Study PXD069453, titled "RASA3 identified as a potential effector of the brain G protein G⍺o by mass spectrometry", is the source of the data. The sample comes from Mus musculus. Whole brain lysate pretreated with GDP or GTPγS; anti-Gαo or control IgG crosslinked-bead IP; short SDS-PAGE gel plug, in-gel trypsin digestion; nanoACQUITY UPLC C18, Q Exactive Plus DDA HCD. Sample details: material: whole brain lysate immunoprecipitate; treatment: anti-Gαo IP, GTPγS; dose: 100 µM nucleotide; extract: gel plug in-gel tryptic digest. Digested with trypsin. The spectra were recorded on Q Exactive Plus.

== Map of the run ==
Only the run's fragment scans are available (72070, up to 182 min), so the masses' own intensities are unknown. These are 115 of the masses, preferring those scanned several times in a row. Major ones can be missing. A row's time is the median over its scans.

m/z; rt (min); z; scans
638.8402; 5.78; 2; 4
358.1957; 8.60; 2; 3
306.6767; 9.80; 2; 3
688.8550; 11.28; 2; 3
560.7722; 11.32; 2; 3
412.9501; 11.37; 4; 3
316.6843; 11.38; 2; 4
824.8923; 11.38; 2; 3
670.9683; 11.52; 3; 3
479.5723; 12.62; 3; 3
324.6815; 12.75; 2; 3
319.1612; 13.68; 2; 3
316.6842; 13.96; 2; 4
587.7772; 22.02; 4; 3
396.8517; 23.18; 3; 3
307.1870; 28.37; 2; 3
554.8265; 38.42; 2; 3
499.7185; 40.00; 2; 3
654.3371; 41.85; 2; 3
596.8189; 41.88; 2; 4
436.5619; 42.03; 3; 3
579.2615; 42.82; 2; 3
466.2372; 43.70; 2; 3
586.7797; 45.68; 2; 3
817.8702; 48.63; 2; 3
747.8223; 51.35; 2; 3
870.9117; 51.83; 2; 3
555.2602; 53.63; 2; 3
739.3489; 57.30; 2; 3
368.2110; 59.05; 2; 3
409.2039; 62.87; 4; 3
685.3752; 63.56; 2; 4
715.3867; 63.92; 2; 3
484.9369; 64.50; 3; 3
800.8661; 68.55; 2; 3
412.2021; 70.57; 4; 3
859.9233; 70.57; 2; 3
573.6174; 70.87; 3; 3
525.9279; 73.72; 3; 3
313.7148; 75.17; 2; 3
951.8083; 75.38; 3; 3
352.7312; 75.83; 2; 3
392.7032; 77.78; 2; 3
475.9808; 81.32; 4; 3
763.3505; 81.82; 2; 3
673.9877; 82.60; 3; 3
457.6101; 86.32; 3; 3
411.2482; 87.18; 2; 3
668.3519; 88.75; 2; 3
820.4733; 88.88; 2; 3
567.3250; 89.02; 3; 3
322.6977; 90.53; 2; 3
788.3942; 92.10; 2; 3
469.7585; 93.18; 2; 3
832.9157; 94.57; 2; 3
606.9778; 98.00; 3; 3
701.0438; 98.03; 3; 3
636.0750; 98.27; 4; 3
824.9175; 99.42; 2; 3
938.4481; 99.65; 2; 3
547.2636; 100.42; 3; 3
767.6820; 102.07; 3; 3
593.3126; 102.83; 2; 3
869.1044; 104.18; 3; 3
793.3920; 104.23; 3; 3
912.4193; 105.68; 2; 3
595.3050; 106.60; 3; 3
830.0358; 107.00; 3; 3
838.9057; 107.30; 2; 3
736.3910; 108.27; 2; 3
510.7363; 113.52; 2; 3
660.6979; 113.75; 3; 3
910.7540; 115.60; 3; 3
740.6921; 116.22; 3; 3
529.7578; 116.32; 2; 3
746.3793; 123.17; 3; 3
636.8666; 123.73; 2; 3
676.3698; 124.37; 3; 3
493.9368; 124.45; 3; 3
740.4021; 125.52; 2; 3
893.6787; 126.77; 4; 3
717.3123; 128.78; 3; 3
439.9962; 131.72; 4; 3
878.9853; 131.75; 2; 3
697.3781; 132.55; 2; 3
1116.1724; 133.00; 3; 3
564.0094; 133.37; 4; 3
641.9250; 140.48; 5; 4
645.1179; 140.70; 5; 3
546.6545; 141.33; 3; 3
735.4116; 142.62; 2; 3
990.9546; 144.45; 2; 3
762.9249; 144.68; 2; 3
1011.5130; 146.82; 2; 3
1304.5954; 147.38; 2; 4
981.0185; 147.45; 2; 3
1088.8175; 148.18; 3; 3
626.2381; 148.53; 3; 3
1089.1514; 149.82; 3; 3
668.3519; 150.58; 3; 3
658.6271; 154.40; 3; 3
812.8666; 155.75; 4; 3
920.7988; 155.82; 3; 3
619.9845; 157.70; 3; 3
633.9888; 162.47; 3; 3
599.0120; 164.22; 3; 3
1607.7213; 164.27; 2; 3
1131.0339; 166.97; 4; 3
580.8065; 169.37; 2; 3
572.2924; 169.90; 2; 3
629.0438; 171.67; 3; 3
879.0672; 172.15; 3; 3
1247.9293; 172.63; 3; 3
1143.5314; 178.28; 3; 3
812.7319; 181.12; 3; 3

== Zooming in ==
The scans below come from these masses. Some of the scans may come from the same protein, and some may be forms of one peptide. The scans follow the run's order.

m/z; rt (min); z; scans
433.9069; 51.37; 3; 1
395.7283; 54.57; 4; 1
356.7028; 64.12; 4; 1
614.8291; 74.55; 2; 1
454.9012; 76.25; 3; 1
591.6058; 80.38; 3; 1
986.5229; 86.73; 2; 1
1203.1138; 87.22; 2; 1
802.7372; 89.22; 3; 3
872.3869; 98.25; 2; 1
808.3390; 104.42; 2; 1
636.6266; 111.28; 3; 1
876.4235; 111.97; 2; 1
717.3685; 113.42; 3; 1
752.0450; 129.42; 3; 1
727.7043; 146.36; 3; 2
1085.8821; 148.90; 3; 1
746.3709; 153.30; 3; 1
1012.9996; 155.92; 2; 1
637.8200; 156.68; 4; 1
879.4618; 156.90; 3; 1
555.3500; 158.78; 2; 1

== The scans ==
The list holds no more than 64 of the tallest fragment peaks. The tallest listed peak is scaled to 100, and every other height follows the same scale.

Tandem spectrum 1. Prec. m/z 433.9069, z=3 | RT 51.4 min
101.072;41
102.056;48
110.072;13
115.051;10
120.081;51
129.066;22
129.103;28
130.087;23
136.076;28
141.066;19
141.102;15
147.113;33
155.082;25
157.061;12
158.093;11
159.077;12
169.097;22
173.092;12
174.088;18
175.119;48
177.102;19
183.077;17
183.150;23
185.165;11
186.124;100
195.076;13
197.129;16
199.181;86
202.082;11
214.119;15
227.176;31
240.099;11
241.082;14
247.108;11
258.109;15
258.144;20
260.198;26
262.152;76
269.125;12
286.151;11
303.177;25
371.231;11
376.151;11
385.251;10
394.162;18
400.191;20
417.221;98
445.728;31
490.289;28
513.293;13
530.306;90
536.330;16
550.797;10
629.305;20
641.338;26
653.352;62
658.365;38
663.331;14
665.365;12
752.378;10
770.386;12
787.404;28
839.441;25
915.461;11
Suggested sequence: IIGTQEQLNQR (99%)
Source protein: Spectrin beta chain (Sptbn2, Q68FG2)
Peaks accounted for:
  417.221 y3
  530.306 y4
  199.181 a2
  102.056 Imm-E
  175.119 y1
  101.072 Imm-Q
  658.365 y5
  227.176 b2
  787.404 y6
  641.338 y5-NH3
  303.177 y2
  400.191 y3-NH3
  770.386 y6-NH3
  915.461 y7
  158.093 y1-NH3
  286.151 y2-NH3

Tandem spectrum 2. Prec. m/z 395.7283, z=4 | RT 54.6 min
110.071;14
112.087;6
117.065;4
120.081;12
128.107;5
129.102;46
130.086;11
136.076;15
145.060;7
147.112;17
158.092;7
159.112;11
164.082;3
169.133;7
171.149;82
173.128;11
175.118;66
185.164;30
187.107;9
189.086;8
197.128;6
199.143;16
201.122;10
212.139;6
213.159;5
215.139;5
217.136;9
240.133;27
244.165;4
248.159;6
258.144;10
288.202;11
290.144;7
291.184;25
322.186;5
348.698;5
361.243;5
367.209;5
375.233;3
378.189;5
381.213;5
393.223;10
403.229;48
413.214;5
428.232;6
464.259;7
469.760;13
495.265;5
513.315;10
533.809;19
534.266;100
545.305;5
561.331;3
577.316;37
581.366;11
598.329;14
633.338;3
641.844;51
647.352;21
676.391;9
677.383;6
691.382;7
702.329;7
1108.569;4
Suggested sequence: VVVSEKLEDLHRR (99%)
Source protein: Spectrin beta chain (Sptbn2, Q68FG2)
Peaks accounted for:
  171.149 a2
  175.118 y1
  641.844 y10^2
  291.184 y4^2
  533.809 y8^2
  199.143 b2
  598.329 y9^2
  110.071 Imm-H
  469.760 y7^2
  581.366 y4
  691.382 y11^2
  158.092 y1-NH3
  112.087 Imm-R-NH3
  428.232 y10^3
  413.214 y6^2
  348.698 y5^2
  633.338 y10-NH3^2

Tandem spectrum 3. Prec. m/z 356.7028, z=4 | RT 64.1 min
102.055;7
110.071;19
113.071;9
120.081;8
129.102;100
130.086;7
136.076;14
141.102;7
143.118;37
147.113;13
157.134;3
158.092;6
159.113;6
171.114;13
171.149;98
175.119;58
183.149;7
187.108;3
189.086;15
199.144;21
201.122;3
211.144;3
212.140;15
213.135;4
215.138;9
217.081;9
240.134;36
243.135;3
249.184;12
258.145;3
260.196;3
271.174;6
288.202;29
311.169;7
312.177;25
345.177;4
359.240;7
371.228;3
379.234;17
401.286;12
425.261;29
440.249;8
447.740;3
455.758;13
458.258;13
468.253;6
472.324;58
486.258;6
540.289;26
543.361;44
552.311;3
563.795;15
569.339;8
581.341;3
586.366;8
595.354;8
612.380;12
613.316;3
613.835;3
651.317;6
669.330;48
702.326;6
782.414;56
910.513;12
Compared with scan 2, this peptide measures about 156.10 Da lighter. Recurring here: that scan's b2 and y1. Shifted by that mass, divided by the ion's charge: scan 2's y4 to 425.261 (y3 here), y4^2 to 213.135 (y3^2 here), y8^2 to 455.758 (y7^2 here), y10^2 to 563.795 (y9^2 here).
Suggested sequence: VVVSEKLEDLHR (99%)
Source protein: Spectrin beta chain (Sptbn2, Q68FG2)
Peaks accounted for:
  171.149 a2
  175.119 y1
  782.414 y6
  669.330 y5
  240.134 internal EK-H2O
  425.261 y3
  540.289 y4
  312.177 y2
  199.144 b2
  110.071 Imm-H
  563.795 y9^2
  189.086 internal SE-CO
  458.258 internal SEKL
  455.758 y7^2
  910.513 y7
  217.081 internal SE
  215.138 internal LE-CO
  102.055 Imm-E
  486.258 internal KLED
  651.317 y5-H2O
  159.113 internal VS-CO
  158.092 y1-NH3
  213.135 y3^2
  345.177 internal SEK
  258.145 internal EK
  187.108 internal VS
  243.135 internal LE
  371.228 internal EKL

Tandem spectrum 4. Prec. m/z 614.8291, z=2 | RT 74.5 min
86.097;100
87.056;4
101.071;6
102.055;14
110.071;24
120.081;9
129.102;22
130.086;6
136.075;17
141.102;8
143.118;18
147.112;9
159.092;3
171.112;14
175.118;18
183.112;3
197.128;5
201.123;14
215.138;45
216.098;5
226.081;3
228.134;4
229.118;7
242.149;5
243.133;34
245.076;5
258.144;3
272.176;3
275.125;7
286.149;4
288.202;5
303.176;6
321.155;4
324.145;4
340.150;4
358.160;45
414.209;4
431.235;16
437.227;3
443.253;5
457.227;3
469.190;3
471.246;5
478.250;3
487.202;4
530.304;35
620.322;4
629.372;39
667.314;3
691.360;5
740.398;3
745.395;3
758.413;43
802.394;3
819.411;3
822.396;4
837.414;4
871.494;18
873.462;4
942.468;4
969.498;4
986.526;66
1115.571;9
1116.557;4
Suggested sequence: LEDLEVVQQR (99%)
Source protein: Spectrin beta chain (Sptbn2, Q68FG2)
Peaks accounted for:
  86.097 Imm-L/I
  986.526 y8
  215.138 a2
  358.160 b3
  758.413 y6
  629.372 y5
  530.304 y4
  243.133 b2
  175.118 y1
  871.494 y7
  431.235 y3
  201.123 internal DL-CO
  102.055 Imm-E
  1115.571 y9
  229.118 internal DL
  303.176 y2
  101.071 Imm-Q
  471.246 b4
  245.076 internal ED
  228.134 internal VQ
  487.202 internal EDLE
  340.150 b3-H2O
  286.149 y2-NH3
  969.498 y8-NH3
  414.209 y3-NH3
  457.227 internal DLEV
  740.398 y6-H2O

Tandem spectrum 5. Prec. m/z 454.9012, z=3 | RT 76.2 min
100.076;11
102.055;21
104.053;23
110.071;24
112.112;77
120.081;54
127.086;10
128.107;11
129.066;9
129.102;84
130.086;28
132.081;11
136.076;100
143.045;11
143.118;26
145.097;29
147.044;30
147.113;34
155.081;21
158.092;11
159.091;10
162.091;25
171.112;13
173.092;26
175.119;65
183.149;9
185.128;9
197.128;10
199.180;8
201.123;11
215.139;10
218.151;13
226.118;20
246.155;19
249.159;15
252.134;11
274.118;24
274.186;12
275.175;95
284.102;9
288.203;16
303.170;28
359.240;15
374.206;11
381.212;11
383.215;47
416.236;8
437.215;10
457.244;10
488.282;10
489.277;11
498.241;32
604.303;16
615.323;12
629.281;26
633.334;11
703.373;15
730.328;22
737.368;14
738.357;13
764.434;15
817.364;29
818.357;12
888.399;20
Suggested sequence: DWLDKVDKEGR via the M+2 peak (85%); something unlisted (15%)
Source protein: Spectrin beta chain (Sptbn2, Q68FG2)
Peaks accounted for:
  175.119 y1
  274.118 a2
  102.055 Imm-E
  604.303 y5
  703.373 y6
  158.092 y1-NH3
  489.277 y4
  159.091 Imm-W
  284.102 b2-H2O
  416.236 y7^2

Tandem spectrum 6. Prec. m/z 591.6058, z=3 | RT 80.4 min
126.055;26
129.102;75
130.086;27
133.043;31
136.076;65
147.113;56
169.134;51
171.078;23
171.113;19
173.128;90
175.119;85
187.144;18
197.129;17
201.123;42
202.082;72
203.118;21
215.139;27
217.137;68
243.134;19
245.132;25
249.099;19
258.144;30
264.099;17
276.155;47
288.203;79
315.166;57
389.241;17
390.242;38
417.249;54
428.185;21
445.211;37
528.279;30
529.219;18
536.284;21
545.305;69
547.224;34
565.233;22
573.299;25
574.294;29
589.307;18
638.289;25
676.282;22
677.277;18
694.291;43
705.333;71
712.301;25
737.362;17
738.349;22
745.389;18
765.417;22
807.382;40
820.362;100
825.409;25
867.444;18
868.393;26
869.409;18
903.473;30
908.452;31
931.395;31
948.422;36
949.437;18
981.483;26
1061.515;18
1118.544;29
Suggested sequence: (ac)-EQQHFLQDC(cam)QELR (85%); something unlisted (15%)
Source protein: Spectrin beta chain (Sptbn2, Q68FG2)
Peaks accounted for:
  820.362 y6
  175.119 y1
  288.203 y2
  705.333 y5
  545.305 y4
  417.249 y3
  694.291 b5-H2O
  807.382 b6-H2O
  948.422 y7
  547.224 b4-H2O
  133.043 Imm-C(cam)
  931.395 y7-NH3
  528.279 y4-NH3
  712.301 b5
  565.233 b4
  428.185 b3
  1061.515 y8
  737.362 y11^2

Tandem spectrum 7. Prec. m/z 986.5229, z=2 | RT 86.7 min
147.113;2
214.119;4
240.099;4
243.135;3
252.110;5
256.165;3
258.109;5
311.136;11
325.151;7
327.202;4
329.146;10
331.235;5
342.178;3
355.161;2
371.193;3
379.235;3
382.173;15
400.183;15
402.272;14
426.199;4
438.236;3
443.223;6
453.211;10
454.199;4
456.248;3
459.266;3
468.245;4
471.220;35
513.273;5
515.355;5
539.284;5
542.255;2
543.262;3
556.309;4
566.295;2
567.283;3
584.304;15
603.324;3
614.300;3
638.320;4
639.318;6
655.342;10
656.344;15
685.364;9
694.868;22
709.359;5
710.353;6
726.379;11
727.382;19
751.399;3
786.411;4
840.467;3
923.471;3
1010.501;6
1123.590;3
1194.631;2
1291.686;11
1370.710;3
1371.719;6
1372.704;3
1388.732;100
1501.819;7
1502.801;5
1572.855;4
Suggested sequence: EQAAALPPALSHTPEVQGR (90%)
Source protein: Spectrin beta chain (Sptbn2, Q68FG2)
Peaks accounted for:
  1388.732 y13
  471.220 b5
  694.868 y13^2
  400.183 b4
  382.173 b4-H2O
  584.304 b6
  311.136 b3-H2O
  1291.686 y12
  453.211 b5-H2O
  329.146 b3
  685.364 y6
  1501.819 y14
  443.223 a5
  1010.501 y9
  258.109 b2
  1572.855 y15
  214.119 internal AAA
  454.199 b5-NH3
  786.411 y7
  556.309 a6
  327.202 internal AAAL
  240.099 b2-H2O
  923.471 y8
  256.165 internal AAL
  379.235 internal ALPP
  1370.710 y13-H2O
  1123.590 y10
  342.178 internal QAAA
  567.283 b6-NH3
  459.266 y4
  603.324 internal PPALSH
  1194.631 y11
  566.295 b6-H2O

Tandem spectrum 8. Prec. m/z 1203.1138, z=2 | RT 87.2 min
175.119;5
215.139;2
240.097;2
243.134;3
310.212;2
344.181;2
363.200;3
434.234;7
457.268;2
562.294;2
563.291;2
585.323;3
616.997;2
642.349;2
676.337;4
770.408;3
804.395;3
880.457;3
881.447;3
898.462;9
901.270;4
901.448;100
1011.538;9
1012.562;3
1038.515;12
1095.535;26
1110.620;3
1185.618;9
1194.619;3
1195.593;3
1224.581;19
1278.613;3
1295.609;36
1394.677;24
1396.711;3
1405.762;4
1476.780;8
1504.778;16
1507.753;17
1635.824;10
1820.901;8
Suggested sequence: LTLEQGQQLVAEGHPGANQASTR (99%)
Source protein: Spectrin beta chain (Sptbn2, Q68FG2)
Peaks accounted for:
  901.448 y9
  1295.609 y13
  1095.535 y11
  1394.677 y14
  1224.581 y12
  1507.753 y15
  1504.778 b14
  1038.515 y10
  1635.824 y16
  1011.538 b9
  898.462 b8
  1476.780 a14
  1820.901 y18
  434.234 y4
  175.119 y1
  676.337 y6
  880.457 b8-H2O
  243.134 internal LE
  804.395 y8
  770.408 b7
  363.200 y3
  585.323 b5
  1110.620 b10
  881.447 b8-NH3
  215.139 b2
  310.212 b3-H2O
  642.349 b6
  457.268 b4
  562.294 y5
  344.181 internal TLE

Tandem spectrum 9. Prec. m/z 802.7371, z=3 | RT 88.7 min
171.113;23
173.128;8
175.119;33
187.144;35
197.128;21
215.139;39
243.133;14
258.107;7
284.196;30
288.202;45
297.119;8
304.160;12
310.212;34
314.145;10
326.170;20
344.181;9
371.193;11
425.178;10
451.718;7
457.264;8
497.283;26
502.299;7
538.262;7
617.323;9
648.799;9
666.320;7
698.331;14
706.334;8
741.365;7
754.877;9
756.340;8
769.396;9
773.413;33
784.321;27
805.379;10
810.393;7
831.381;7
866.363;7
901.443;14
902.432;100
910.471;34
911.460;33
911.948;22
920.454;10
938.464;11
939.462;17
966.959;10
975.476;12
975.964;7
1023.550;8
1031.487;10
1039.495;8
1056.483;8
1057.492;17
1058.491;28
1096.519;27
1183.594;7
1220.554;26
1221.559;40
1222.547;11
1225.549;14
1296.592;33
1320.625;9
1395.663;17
Relative to scan 8, the neutral mass is about 0.98 Da heavier. The peaks in common include that scan's b2, b4 and y1. Shifted by that mass: that scan's y8 to 805.379, y9 to 902.432, y10 to 1039.495, y11 to 1096.519, y12 to 1225.549.
Suggested sequence: LTLEQGQQLVAEGHPGAN(deam)QASTR (50%); LTLEQGQQLVAEGHPGANQ(deam)ASTR (40%)
The fragments leave the site open.
Source protein: Spectrin beta chain (Sptbn2, Q68FG2)
Peaks accounted for, taking the likeliest candidate:
  902.432 y9
  215.139 b2
  187.144 a2
  310.212 b3-H2O
  175.119 y1
  1296.592 y13
  284.196 internal LVA
  1096.519 y11
  171.113 internal VA
  197.128 b2-H2O
  326.170 internal TLE-H2O
  1395.663 y14
  243.133 internal LE
  698.331 y14^2
  1225.549 y12
  975.476 y19^2
  371.193 internal LEQ
  314.145 internal QGQ
  805.379 y8
  1031.487 y20-NH3^2
  966.959 y19-NH3^2
  754.877 y15^2
  344.181 internal TLE
  648.799 y13^2
  457.264 b4
  1039.495 y10
  810.393 y16-NH3^2
  451.718 y9^2
  258.107 internal EQ

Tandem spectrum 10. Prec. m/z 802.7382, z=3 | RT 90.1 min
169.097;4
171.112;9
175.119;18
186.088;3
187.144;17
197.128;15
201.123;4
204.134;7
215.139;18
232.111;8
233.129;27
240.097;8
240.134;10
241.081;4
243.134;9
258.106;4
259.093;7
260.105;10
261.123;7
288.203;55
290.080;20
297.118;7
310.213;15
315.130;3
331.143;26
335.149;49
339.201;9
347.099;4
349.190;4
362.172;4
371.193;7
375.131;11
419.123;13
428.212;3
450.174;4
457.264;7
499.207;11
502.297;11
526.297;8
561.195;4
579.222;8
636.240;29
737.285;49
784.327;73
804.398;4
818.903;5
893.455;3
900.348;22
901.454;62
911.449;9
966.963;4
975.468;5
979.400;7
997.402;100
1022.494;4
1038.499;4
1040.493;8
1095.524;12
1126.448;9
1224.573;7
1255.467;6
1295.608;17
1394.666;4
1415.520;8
Against scan 8, this peptide measures about 0.98 Da heavier. Shared peaks include scan 8's y1, y8, y9, y10, y11, y12, y13 and y14.
Suggested sequence: LTLEQGQQ(deam)LVAEGHPGANQASTR (90%); LTLEQGQ(deam)QLVAEGHPGANQASTR (5%)
The fragments leave the site open.
Source protein: Spectrin beta chain (Sptbn2, Q68FG2)
Peaks accounted for, taking the likeliest candidate:
  901.454 y9
  215.139 b2
  175.119 y1
  187.144 a2
  1295.608 y13
  310.213 b3-H2O
  197.128 b2-H2O
  1095.524 y11
  911.449 y18^2
  240.097 internal AEG-H2O
  371.193 internal LEQ
  297.118 internal EQG-H2O
  457.264 b4
  1224.573 y12
  818.903 y16^2
  975.468 y19^2
  1022.494 b20^2
  1038.499 y10
  966.963 y19-NH3^2
  804.398 y8
  258.106 internal AEG
  1394.666 y14
  428.212 internal LEQG
  315.130 internal EQG

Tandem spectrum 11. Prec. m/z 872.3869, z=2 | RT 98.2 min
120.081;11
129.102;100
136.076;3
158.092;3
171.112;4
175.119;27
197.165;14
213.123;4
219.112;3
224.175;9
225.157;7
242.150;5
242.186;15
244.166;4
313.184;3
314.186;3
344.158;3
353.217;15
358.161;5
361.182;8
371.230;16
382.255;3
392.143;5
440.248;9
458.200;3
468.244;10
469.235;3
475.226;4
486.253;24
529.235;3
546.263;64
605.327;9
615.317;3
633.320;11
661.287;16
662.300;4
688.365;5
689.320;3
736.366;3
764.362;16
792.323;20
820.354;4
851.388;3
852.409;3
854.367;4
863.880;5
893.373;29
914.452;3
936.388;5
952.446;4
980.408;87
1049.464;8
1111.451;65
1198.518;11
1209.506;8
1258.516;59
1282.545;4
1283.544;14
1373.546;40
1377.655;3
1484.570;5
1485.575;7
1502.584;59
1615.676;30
Suggested sequence: KLEDFMSTMDANGER (99%)
Source protein: Spectrin beta chain (Sptbn2, Q68FG2)
Peaks accounted for:
  980.408 y9
  1111.451 y10
  546.263 y5
  1502.584 y13
  1258.516 y11
  1373.546 y12
  1615.676 y14
  893.373 y8
  175.119 y1
  486.253 b4
  792.323 y7
  764.362 b6
  371.230 b3
  661.287 y6
  353.217 b3-H2O
  242.186 b2
  120.081 Imm-F
  633.320 b5
  1198.518 b10
  468.244 b4-H2O
  224.175 b2-H2O
  605.327 a5
  361.182 y3
  225.157 b2-NH3
  1485.575 y13-NH3
  358.161 internal LED
  1484.570 y13-H2O
  392.143 internal EDF
  863.880 parent-NH3^2
  952.446 b8
  475.226 y4
  458.200 y4-NH3
  615.317 b5-H2O
  469.235 b4-NH3
  736.366 a6
  529.235 y5-NH3
  851.388 b7
  158.092 y1-NH3
  344.158 y3-NH3

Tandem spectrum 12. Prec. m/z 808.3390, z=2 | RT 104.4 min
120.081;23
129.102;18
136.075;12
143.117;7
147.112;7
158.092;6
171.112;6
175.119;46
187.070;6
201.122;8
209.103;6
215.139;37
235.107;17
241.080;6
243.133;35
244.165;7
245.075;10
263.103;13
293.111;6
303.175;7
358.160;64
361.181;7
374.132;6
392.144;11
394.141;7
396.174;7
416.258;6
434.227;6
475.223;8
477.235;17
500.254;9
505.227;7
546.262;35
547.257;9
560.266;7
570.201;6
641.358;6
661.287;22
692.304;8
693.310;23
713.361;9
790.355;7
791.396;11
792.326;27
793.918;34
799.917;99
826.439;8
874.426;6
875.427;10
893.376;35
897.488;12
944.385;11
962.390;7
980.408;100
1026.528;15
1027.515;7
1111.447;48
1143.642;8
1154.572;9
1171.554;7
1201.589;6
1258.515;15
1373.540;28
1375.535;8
Against scan 11, this peptide measures about 128.10 Da lighter. Recurring here: that scan's y5, y6, y7, y8, y9, y10, y11 and y12. Shifted by that mass: scan 11's b3 to 243.133 (b2 here), b4 to 358.160 (b3 here), b5 to 505.227 (b4 here).
Suggested sequence: LEDFMSTMDANGER (99%)
Source protein: Spectrin beta chain (Sptbn2, Q68FG2)
Peaks accounted for:
  980.408 y9
  358.160 b3
  1111.447 y10
  175.119 y1
  215.139 a2
  546.262 y5
  243.133 b2
  893.376 y8
  1373.540 y12
  792.326 y7
  120.081 Imm-F
  661.287 y6
  477.235 a4
  235.107 internal DF-CO
  1258.515 y11
  263.103 internal DF
  392.144 internal EDF
  245.075 internal ED
  475.223 y4
  394.141 internal DFM
  361.181 y3
  962.390 y9-H2O
  505.227 b4
  374.132 internal EDF-H2O
  158.092 y1-NH3
  187.070 internal DA

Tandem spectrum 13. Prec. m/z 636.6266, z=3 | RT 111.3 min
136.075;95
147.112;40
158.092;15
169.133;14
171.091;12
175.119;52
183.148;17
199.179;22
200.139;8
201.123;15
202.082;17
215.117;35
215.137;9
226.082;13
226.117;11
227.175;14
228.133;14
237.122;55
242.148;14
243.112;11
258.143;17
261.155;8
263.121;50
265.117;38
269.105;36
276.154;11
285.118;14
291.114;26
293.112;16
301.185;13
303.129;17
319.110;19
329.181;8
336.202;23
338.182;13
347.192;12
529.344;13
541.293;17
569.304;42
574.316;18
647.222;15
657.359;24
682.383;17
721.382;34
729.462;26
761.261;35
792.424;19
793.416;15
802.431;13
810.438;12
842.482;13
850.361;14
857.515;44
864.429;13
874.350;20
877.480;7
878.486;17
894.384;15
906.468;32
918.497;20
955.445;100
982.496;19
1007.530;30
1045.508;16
Suggested sequence: C(cam)N(deam)AHYNLQNAFNLAEK (85%); C(cam)NAHYN(deam)LQNAFNLAEK (5%)
The fragments leave the site open.
Source protein: Spectrin beta chain (Sptbn2, Q68FG2)
Peaks accounted for, taking the likeliest candidate:
  136.075 Imm-Y
  147.112 y1
  761.261 b6
  721.382 y6
  906.468 y8
  874.350 b7
  319.110 a3
  792.424 y7
  574.316 y5
  258.143 y2-H2O
  647.222 b5
  347.192 y3
  276.154 y2
  329.181 y3-H2O

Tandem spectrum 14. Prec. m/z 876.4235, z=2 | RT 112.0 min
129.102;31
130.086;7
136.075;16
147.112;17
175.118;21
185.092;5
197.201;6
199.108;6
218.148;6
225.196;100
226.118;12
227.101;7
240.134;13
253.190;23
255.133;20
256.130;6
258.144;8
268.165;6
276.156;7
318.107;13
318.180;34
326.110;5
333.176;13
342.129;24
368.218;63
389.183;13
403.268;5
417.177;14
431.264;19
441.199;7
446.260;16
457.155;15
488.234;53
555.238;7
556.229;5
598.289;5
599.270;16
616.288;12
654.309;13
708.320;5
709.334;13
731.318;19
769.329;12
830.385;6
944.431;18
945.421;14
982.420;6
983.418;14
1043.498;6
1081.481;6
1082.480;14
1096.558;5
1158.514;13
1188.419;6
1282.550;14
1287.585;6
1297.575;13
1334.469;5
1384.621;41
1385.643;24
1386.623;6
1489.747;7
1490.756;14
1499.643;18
Suggested sequence: (+26)-LLDPEDVNVDQPDEK (85%); something unlisted (15%)
Source protein: Spectrin beta chain (Sptbn2, Q68FG2)
Peaks accounted for:
  225.196 a2
  368.218 b3
  488.234 y4
  1384.621 y12
  129.102 y1-H2O
  342.129 internal DPE
  253.190 b2
  731.318 y6
  944.431 y8
  1499.643 y13
  147.112 y1
  599.270 y5-NH3
  457.155 internal DPED
  1158.514 y10
  709.334 b6
  654.309 internal PEDVNV
  616.288 y5
  226.118 internal QP
  258.144 y2-H2O
  555.238 internal PEDVN
  227.101 internal PE
  130.086 y1-NH3
  441.199 internal PEDV
  276.156 y2
  199.108 internal PE-CO
  830.385 y7
  1043.498 y9

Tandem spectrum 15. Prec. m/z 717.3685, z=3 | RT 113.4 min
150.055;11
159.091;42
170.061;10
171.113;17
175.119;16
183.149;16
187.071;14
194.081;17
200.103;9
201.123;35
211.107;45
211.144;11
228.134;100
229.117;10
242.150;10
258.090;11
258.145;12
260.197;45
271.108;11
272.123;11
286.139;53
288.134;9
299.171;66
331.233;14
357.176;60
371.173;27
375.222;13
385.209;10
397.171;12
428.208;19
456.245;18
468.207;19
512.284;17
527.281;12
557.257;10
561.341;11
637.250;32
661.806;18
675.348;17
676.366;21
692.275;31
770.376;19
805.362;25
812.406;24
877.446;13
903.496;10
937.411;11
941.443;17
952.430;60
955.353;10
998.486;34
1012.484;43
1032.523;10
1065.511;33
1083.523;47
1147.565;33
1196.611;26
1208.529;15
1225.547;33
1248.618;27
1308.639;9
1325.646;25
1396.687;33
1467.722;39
Suggested sequence: VQAVDAVAAELAAEHYHDIK (99%)
Source protein: Spectrin beta chain (Sptbn2, Q68FG2)
Peaks accounted for:
  228.134 b2
  299.171 b3
  357.176 internal AVDA
  286.139 internal AVD
  1083.523 y9
  211.107 b2-NH3
  260.197 y2
  1012.484 y8
  1467.722 y13
  1396.687 y12
  1065.511 y9-H2O
  1196.611 y10
  1325.646 y11
  812.406 y6
  941.443 y7
  512.284 y4
  675.348 y5
  375.222 y3
  272.123 internal AAE
  385.209 internal VDAV
  242.150 internal AVA
Probably co-isolated: WTDENIDMVALK, 2+, precursor 717.85. Ions: b2 288.134, y3 331.233, y5 561.341, y6 676.366, y8 903.496, y10 1147.565, y11 1248.618

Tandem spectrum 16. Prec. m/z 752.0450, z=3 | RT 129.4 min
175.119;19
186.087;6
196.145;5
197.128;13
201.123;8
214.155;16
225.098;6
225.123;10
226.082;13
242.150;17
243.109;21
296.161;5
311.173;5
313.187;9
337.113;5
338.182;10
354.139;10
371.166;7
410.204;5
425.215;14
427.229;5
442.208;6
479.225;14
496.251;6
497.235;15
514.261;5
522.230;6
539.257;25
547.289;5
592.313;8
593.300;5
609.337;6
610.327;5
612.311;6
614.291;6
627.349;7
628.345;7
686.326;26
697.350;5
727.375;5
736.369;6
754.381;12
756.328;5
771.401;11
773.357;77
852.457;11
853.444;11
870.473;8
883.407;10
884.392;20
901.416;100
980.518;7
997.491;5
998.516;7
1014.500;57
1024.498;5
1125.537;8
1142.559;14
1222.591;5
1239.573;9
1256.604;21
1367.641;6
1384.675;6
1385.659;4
Suggested sequence: QLANSLSGVQNQLQSFNSYR (99%)
Source protein: Spectrin beta chain (Sptbn2, Q68FG2)
Peaks accounted for:
  901.416 y7
  773.357 y6
  1014.500 y8
  686.326 y5
  539.257 y4
  1256.604 y10
  243.109 internal QN
  884.392 y7-NH3
  175.119 y1
  242.150 b2
  214.155 a2
  497.235 b5-NH3
  1142.559 y9
  425.215 y3
  852.457 b9-H2O
  771.401 b8
  853.444 b9-NH3
  225.123 b2-NH3
  883.407 y7-H2O
  338.182 y2
  313.187 b3
  1239.573 y10-NH3
  201.123 internal SL
  870.473 b9
  1125.537 y9-NH3
  980.518 b10-H2O
  627.349 b6
  371.166 internal QNQ
  522.230 y4-NH3
  496.251 b5-H2O
  186.087 internal AN
  442.208 y7-H2O^2
  609.337 b6-H2O
  1367.641 y11-NH3
  410.204 b4-NH3
  427.229 b4
  756.328 y6-NH3
  296.161 b3-NH3
  697.350 b7-NH3
  514.261 b5

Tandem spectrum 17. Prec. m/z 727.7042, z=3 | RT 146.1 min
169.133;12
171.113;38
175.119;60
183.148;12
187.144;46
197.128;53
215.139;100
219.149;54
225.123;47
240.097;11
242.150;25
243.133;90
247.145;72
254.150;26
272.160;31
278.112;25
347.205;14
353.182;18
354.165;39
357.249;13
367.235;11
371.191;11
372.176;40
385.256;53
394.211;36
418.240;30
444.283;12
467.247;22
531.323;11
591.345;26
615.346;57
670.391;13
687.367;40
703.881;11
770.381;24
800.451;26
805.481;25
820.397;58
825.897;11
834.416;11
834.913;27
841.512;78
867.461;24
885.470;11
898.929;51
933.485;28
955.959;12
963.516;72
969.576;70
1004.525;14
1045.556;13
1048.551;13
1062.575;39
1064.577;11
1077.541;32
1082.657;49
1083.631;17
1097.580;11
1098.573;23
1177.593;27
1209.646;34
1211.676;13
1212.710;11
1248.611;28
Suggested sequence: RVATLEQSYEALC(cam)ELAATR (99%)
Source protein: Spectrin beta chain (Sptbn2, Q68FG2)
Peaks accounted for:
  175.119 y1
  820.397 y7
  418.240 y4
  933.485 y8
  1248.611 b11
  1177.593 b10
  867.461 b8-H2O
  467.247 y8^2
  1004.525 y9
  347.205 y3
  1048.551 b9
  670.391 b6
  885.470 b8
  825.897 b14^2
  531.323 y5

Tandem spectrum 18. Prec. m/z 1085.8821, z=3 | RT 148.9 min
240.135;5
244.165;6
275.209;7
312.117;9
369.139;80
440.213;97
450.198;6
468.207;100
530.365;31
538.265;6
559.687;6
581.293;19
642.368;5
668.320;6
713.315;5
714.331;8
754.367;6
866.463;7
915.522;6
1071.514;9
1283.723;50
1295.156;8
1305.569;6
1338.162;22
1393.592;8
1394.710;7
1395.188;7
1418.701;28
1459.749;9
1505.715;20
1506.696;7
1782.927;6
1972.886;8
Suggested sequence: (pyro)-QAEGVLSSQEYVLSHTEMPGTLQAADAAIKK (90%)
Source protein: Spectrin beta chain (Sptbn2, Q68FG2)
Peaks accounted for:
  468.207 b5
  440.213 a5
  369.139 b4
  1283.723 y13
  530.365 y5
  1338.162 y25^2
  581.293 b6
  312.117 b3
  1972.886 b18
  1394.710 y26^2
  275.209 y2
  668.320 b7
  450.198 b5-H2O
  915.522 y9
  642.368 y13^2

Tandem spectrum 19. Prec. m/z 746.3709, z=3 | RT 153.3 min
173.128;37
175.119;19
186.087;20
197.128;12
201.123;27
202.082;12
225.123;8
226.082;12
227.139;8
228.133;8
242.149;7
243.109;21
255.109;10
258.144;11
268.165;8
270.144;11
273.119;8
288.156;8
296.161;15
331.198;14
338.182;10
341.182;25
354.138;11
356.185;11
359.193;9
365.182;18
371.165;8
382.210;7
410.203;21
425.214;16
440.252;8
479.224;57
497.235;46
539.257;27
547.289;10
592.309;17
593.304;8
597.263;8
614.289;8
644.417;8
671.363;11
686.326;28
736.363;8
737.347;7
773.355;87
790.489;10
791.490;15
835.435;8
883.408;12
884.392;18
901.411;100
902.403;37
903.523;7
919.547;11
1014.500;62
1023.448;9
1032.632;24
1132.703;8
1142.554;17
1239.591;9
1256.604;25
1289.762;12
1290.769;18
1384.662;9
Compared with scan 16, this peptide measures about 17.02 Da lighter. Recurring here: scan 16's y3, y4, y5, y6, y7, y8, y9 and y10. Moved by the same mass: that scan's b2 to 225.123, b3 to 296.161, b4 to 410.203, b5 to 497.235.
Suggested sequence: (pyro)-QLANSLSGVQNQLQSFNSYR (99%)
Source protein: Spectrin beta chain (Sptbn2, Q68FG2)
Peaks accounted for:
  901.411 y7
  773.355 y6
  1014.500 y8
  479.224 b5-H2O
  497.235 b5
  173.128 internal SL-CO
  686.326 y5
  201.123 internal SL
  539.257 y4
  1256.604 y10
  243.109 internal QN
  410.203 b4
  186.087 internal AN
  175.119 y1
  884.392 y7-NH3
  1142.554 y9
  592.309 b6-H2O
  425.214 y3
  296.161 b3
  202.082 internal NS
  197.128 a2
  883.408 y7-H2O
  258.144 internal LSG
  270.144 internal SLS-H2O
  255.109 internal ANS-H2O
  338.182 y2
  1384.662 y11
  288.156 internal SLS
  268.165 a3
  228.133 internal VQ
  273.119 internal ANS
  371.165 internal QNQ
  835.435 b9-H2O
  225.123 b2
  736.363 b8-H2O
  242.149 internal QL
  382.210 a4
  737.347 b8-NH3

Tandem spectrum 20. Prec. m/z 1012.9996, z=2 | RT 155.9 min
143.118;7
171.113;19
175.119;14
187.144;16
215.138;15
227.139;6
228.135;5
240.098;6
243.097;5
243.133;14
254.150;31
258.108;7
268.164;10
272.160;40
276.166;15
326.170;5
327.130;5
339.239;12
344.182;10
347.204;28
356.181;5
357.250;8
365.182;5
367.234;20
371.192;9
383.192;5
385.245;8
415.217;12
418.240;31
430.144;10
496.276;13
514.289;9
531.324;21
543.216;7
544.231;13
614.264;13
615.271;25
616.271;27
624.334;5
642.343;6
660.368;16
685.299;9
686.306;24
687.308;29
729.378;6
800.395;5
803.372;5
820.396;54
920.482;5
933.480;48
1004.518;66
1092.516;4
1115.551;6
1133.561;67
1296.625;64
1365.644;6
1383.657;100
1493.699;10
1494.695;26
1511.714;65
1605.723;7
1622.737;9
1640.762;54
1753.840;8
Against scan 17, the neutral mass is about 156.11 Da lighter. Shared peaks include that scan's y1, y3, y4, y5, y7, y8 and y9. Shifted by that mass: that scan's b6 to 514.289 (b5 here), b8 to 729.378 (b7 here), b11 to 1092.516 (b10 here).
Suggested sequence: VATLEQSYEALC(cam)ELAATR (99%)
Source protein: Spectrin beta chain (Sptbn2, Q68FG2)
Peaks accounted for:
  1383.657 y12
  1133.561 y10
  1004.518 y9
  1511.714 y13
  1296.625 y11
  820.396 y7
  1640.762 y14
  933.480 y8
  272.160 b3
  418.240 y4
  254.150 b3-H2O
  347.204 y3
  531.324 y5
  367.234 b4-H2O
  171.113 b2
  187.144 internal TL-CO
  660.368 y6
  215.138 internal TL
  276.166 y2
  243.133 internal LE
  175.119 y1
  496.276 b5-H2O
  415.217 internal ATLE
  1493.699 y13-H2O
  344.182 internal TLE
  514.289 b5
  1622.737 y14-H2O
  371.192 internal LEQ
  357.250 a4
  385.245 b4
  1753.840 y15
  258.108 internal EQ
  143.118 a2
  1365.644 b12
  729.378 b7
  642.343 b6
  240.098 internal EQ-H2O
  1115.551 y10-H2O
  624.334 b6-H2O
  803.372 y7-NH3
  326.170 internal TLE-H2O
  1092.516 b10

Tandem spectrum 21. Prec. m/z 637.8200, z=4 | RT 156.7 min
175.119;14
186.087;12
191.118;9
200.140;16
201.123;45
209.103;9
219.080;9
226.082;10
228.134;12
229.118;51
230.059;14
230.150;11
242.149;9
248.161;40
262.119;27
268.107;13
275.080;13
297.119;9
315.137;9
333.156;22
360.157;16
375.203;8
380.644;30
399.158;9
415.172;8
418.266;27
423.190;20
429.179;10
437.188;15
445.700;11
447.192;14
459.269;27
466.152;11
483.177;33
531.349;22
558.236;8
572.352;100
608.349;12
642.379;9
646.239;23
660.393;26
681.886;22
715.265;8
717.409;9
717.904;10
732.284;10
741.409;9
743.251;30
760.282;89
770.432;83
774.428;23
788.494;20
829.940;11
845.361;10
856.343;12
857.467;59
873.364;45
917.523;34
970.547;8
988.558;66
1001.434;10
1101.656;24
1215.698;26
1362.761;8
Suggested sequence: C(cam)NAHYNLQNAFNLAEKELGLTK (99%)
Source protein: Spectrin beta chain (Sptbn2, Q68FG2)
Peaks accounted for:
  760.282 b6
  988.558 y9
  201.123 y4-NH3^2
  873.364 b7
  248.161 y2
  917.523 y8
  483.177 b4
  380.644 b6^2
  743.251 b6-NH3
  262.119 internal FN
  459.269 y8^2
  418.266 y4
  660.393 y6
  1215.698 y11
  1101.656 y10
  646.239 b5
  774.428 y14^2
  333.156 internal NAF
  531.349 y5
  681.886 y12^2
  788.494 y7
  200.140 internal NL-CO
  437.188 b7^2
  275.080 b2
  186.087 internal NA
  228.134 internal NL
  608.349 y11^2
  856.343 b7-NH3
  829.940 y15-NH3^2
  466.152 b4-NH3
  230.150 y2-H2O
  717.904 y13^2 isotope
  732.284 a6
  1001.434 b8
  242.149 internal LQ
  717.409 y13^2
  642.379 y6-H2O
  209.103 internal AH
  415.172 internal HYN
  1362.761 y12
  970.547 y9-H2O
  375.203 internal FNL
  558.236 b9^2

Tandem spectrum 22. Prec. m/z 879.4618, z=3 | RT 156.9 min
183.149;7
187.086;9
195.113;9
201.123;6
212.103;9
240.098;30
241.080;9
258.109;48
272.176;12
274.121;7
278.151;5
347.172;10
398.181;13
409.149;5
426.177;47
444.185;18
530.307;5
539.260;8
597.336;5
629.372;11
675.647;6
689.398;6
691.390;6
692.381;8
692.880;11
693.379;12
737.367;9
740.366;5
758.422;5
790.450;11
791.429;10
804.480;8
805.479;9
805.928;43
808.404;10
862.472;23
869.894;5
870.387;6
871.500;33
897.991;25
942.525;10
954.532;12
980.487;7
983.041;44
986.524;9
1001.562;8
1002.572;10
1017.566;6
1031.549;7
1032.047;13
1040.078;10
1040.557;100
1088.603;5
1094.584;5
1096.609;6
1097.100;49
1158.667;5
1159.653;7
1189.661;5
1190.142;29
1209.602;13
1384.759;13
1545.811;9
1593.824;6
Against scan 4, the neutral mass is about 1407.72 Da heavier. Recurring here: that scan's y4, y5, y6, y7 and y8.
Suggested sequence: EQWLN(deam)GLALPERLEDLEVVQQR (99%)
Source protein: Spectrin beta chain (Sptbn2, Q68FG2)
Peaks accounted for:
  1040.557 y18^2
  1097.100 y19^2
  258.109 b2
  426.177 b3-H2O
  983.041 y17^2
  805.928 y13^2
  871.500 y7
  240.098 b2-H2O
  1190.142 y20^2
  897.991 y15^2
  862.472 y14^2
  444.185 b3
  1384.759 y11
  1032.047 y18-NH3^2
  693.379 y11^2 isotope
  954.532 y16^2
  692.880 y11^2
  629.372 y5
  986.524 y8
  241.080 b2-NH3
  539.260 b4-H2O
  1031.549 y18-H2O^2
  1593.824 y13-NH3
  530.307 y4
  758.422 y6

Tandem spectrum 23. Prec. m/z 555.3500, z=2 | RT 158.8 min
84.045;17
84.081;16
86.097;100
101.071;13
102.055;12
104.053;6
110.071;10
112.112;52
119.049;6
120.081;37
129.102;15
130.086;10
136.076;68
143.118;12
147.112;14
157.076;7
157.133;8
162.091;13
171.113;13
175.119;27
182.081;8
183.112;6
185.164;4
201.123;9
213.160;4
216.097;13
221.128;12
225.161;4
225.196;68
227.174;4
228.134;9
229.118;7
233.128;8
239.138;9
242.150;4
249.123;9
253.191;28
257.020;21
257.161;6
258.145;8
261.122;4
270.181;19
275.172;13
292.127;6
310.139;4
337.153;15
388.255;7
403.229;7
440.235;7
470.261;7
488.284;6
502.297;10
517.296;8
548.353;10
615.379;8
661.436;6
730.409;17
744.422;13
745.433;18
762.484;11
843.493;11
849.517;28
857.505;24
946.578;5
Suggested sequence: (+26)-LLLNLELQK (85%); something unlisted (15%)
Source protein: Spectrin beta chain (Sptbn2, Q68FG2)
Peaks accounted for:
  86.097 Imm-L/I
  225.196 a2
  112.112 a1
  253.191 b2
  857.505 y7
  84.045 Imm-E-H2O
  84.081 Imm-K-NH3
  129.102 y1-H2O
  147.112 y1
  101.071 Imm-Q
  275.172 y2
  744.422 y6
  102.055 Imm-E
  130.086 y1-NH3
  258.145 y2-NH3
  517.296 y4
  388.255 y3
  470.261 internal LNLE
  257.161 y2-H2O

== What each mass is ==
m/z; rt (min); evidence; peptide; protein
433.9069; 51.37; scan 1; IIGTQEQLNQR; Sptbn2
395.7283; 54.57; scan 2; VVVSEKLEDLHRR; Sptbn2
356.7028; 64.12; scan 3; VVVSEKLEDLHR; Sptbn2
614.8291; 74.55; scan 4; LEDLEVVQQR; Sptbn2
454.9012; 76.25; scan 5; DWLDKVDKEGR via the M+2 peak; Sptbn2
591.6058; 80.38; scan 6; (ac)-EQQHFLQDC(cam)QELR; Sptbn2
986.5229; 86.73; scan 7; EQAAALPPALSHTPEVQGR; Sptbn2
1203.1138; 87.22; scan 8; LTLEQGQQLVAEGHPGANQASTR; Sptbn2
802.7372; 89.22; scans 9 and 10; LTLEQGQQ(deam)LVAEGHPGANQASTR (site uncertain); Sptbn2
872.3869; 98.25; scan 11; KLEDFMSTMDANGER; Sptbn2
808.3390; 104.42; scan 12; LEDFMSTMDANGER; Sptbn2
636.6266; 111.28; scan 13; C(cam)N(deam)AHYNLQNAFNLAEK (site uncertain); Sptbn2
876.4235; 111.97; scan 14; (+26)-LLDPEDVNVDQPDEK; Sptbn2
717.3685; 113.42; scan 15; VQAVDAVAAELAAEHYHDIK; Sptbn2
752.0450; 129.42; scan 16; QLANSLSGVQNQLQSFNSYR; Sptbn2
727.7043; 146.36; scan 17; RVATLEQSYEALC(cam)ELAATR; Sptbn2
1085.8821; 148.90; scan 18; (pyro)-QAEGVLSSQEYVLSHTEMPGTLQAADAAIKK; Sptbn2
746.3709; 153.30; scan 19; (pyro)-QLANSLSGVQNQLQSFNSYR; Sptbn2
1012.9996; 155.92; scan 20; VATLEQSYEALC(cam)ELAATR; Sptbn2
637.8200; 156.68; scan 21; C(cam)NAHYNLQNAFNLAEKELGLTK; Sptbn2
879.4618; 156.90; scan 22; EQWLN(deam)GLALPERLEDLEVVQQR; Sptbn2
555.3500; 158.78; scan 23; (+26)-LLLNLELQK; Sptbn2

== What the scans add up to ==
- Scans 1, 2, 3, 4, 5, 6, 7, 8, 9, 10, 11, 12, 13, 14, 15, 16, 17, 18, 19, 20, 21, 22 and 23: 20 peptides of Spectrin beta chain (Sptbn2, Q68FG2). These scans cover residues 231-267, 332-351, 481-500, 527-535, 615-633, 699-721, 808-826, 872-893, 929-939, 1183-1227, 1279-1291, 1331-1341 and 1352-1364 of its 2388 residues.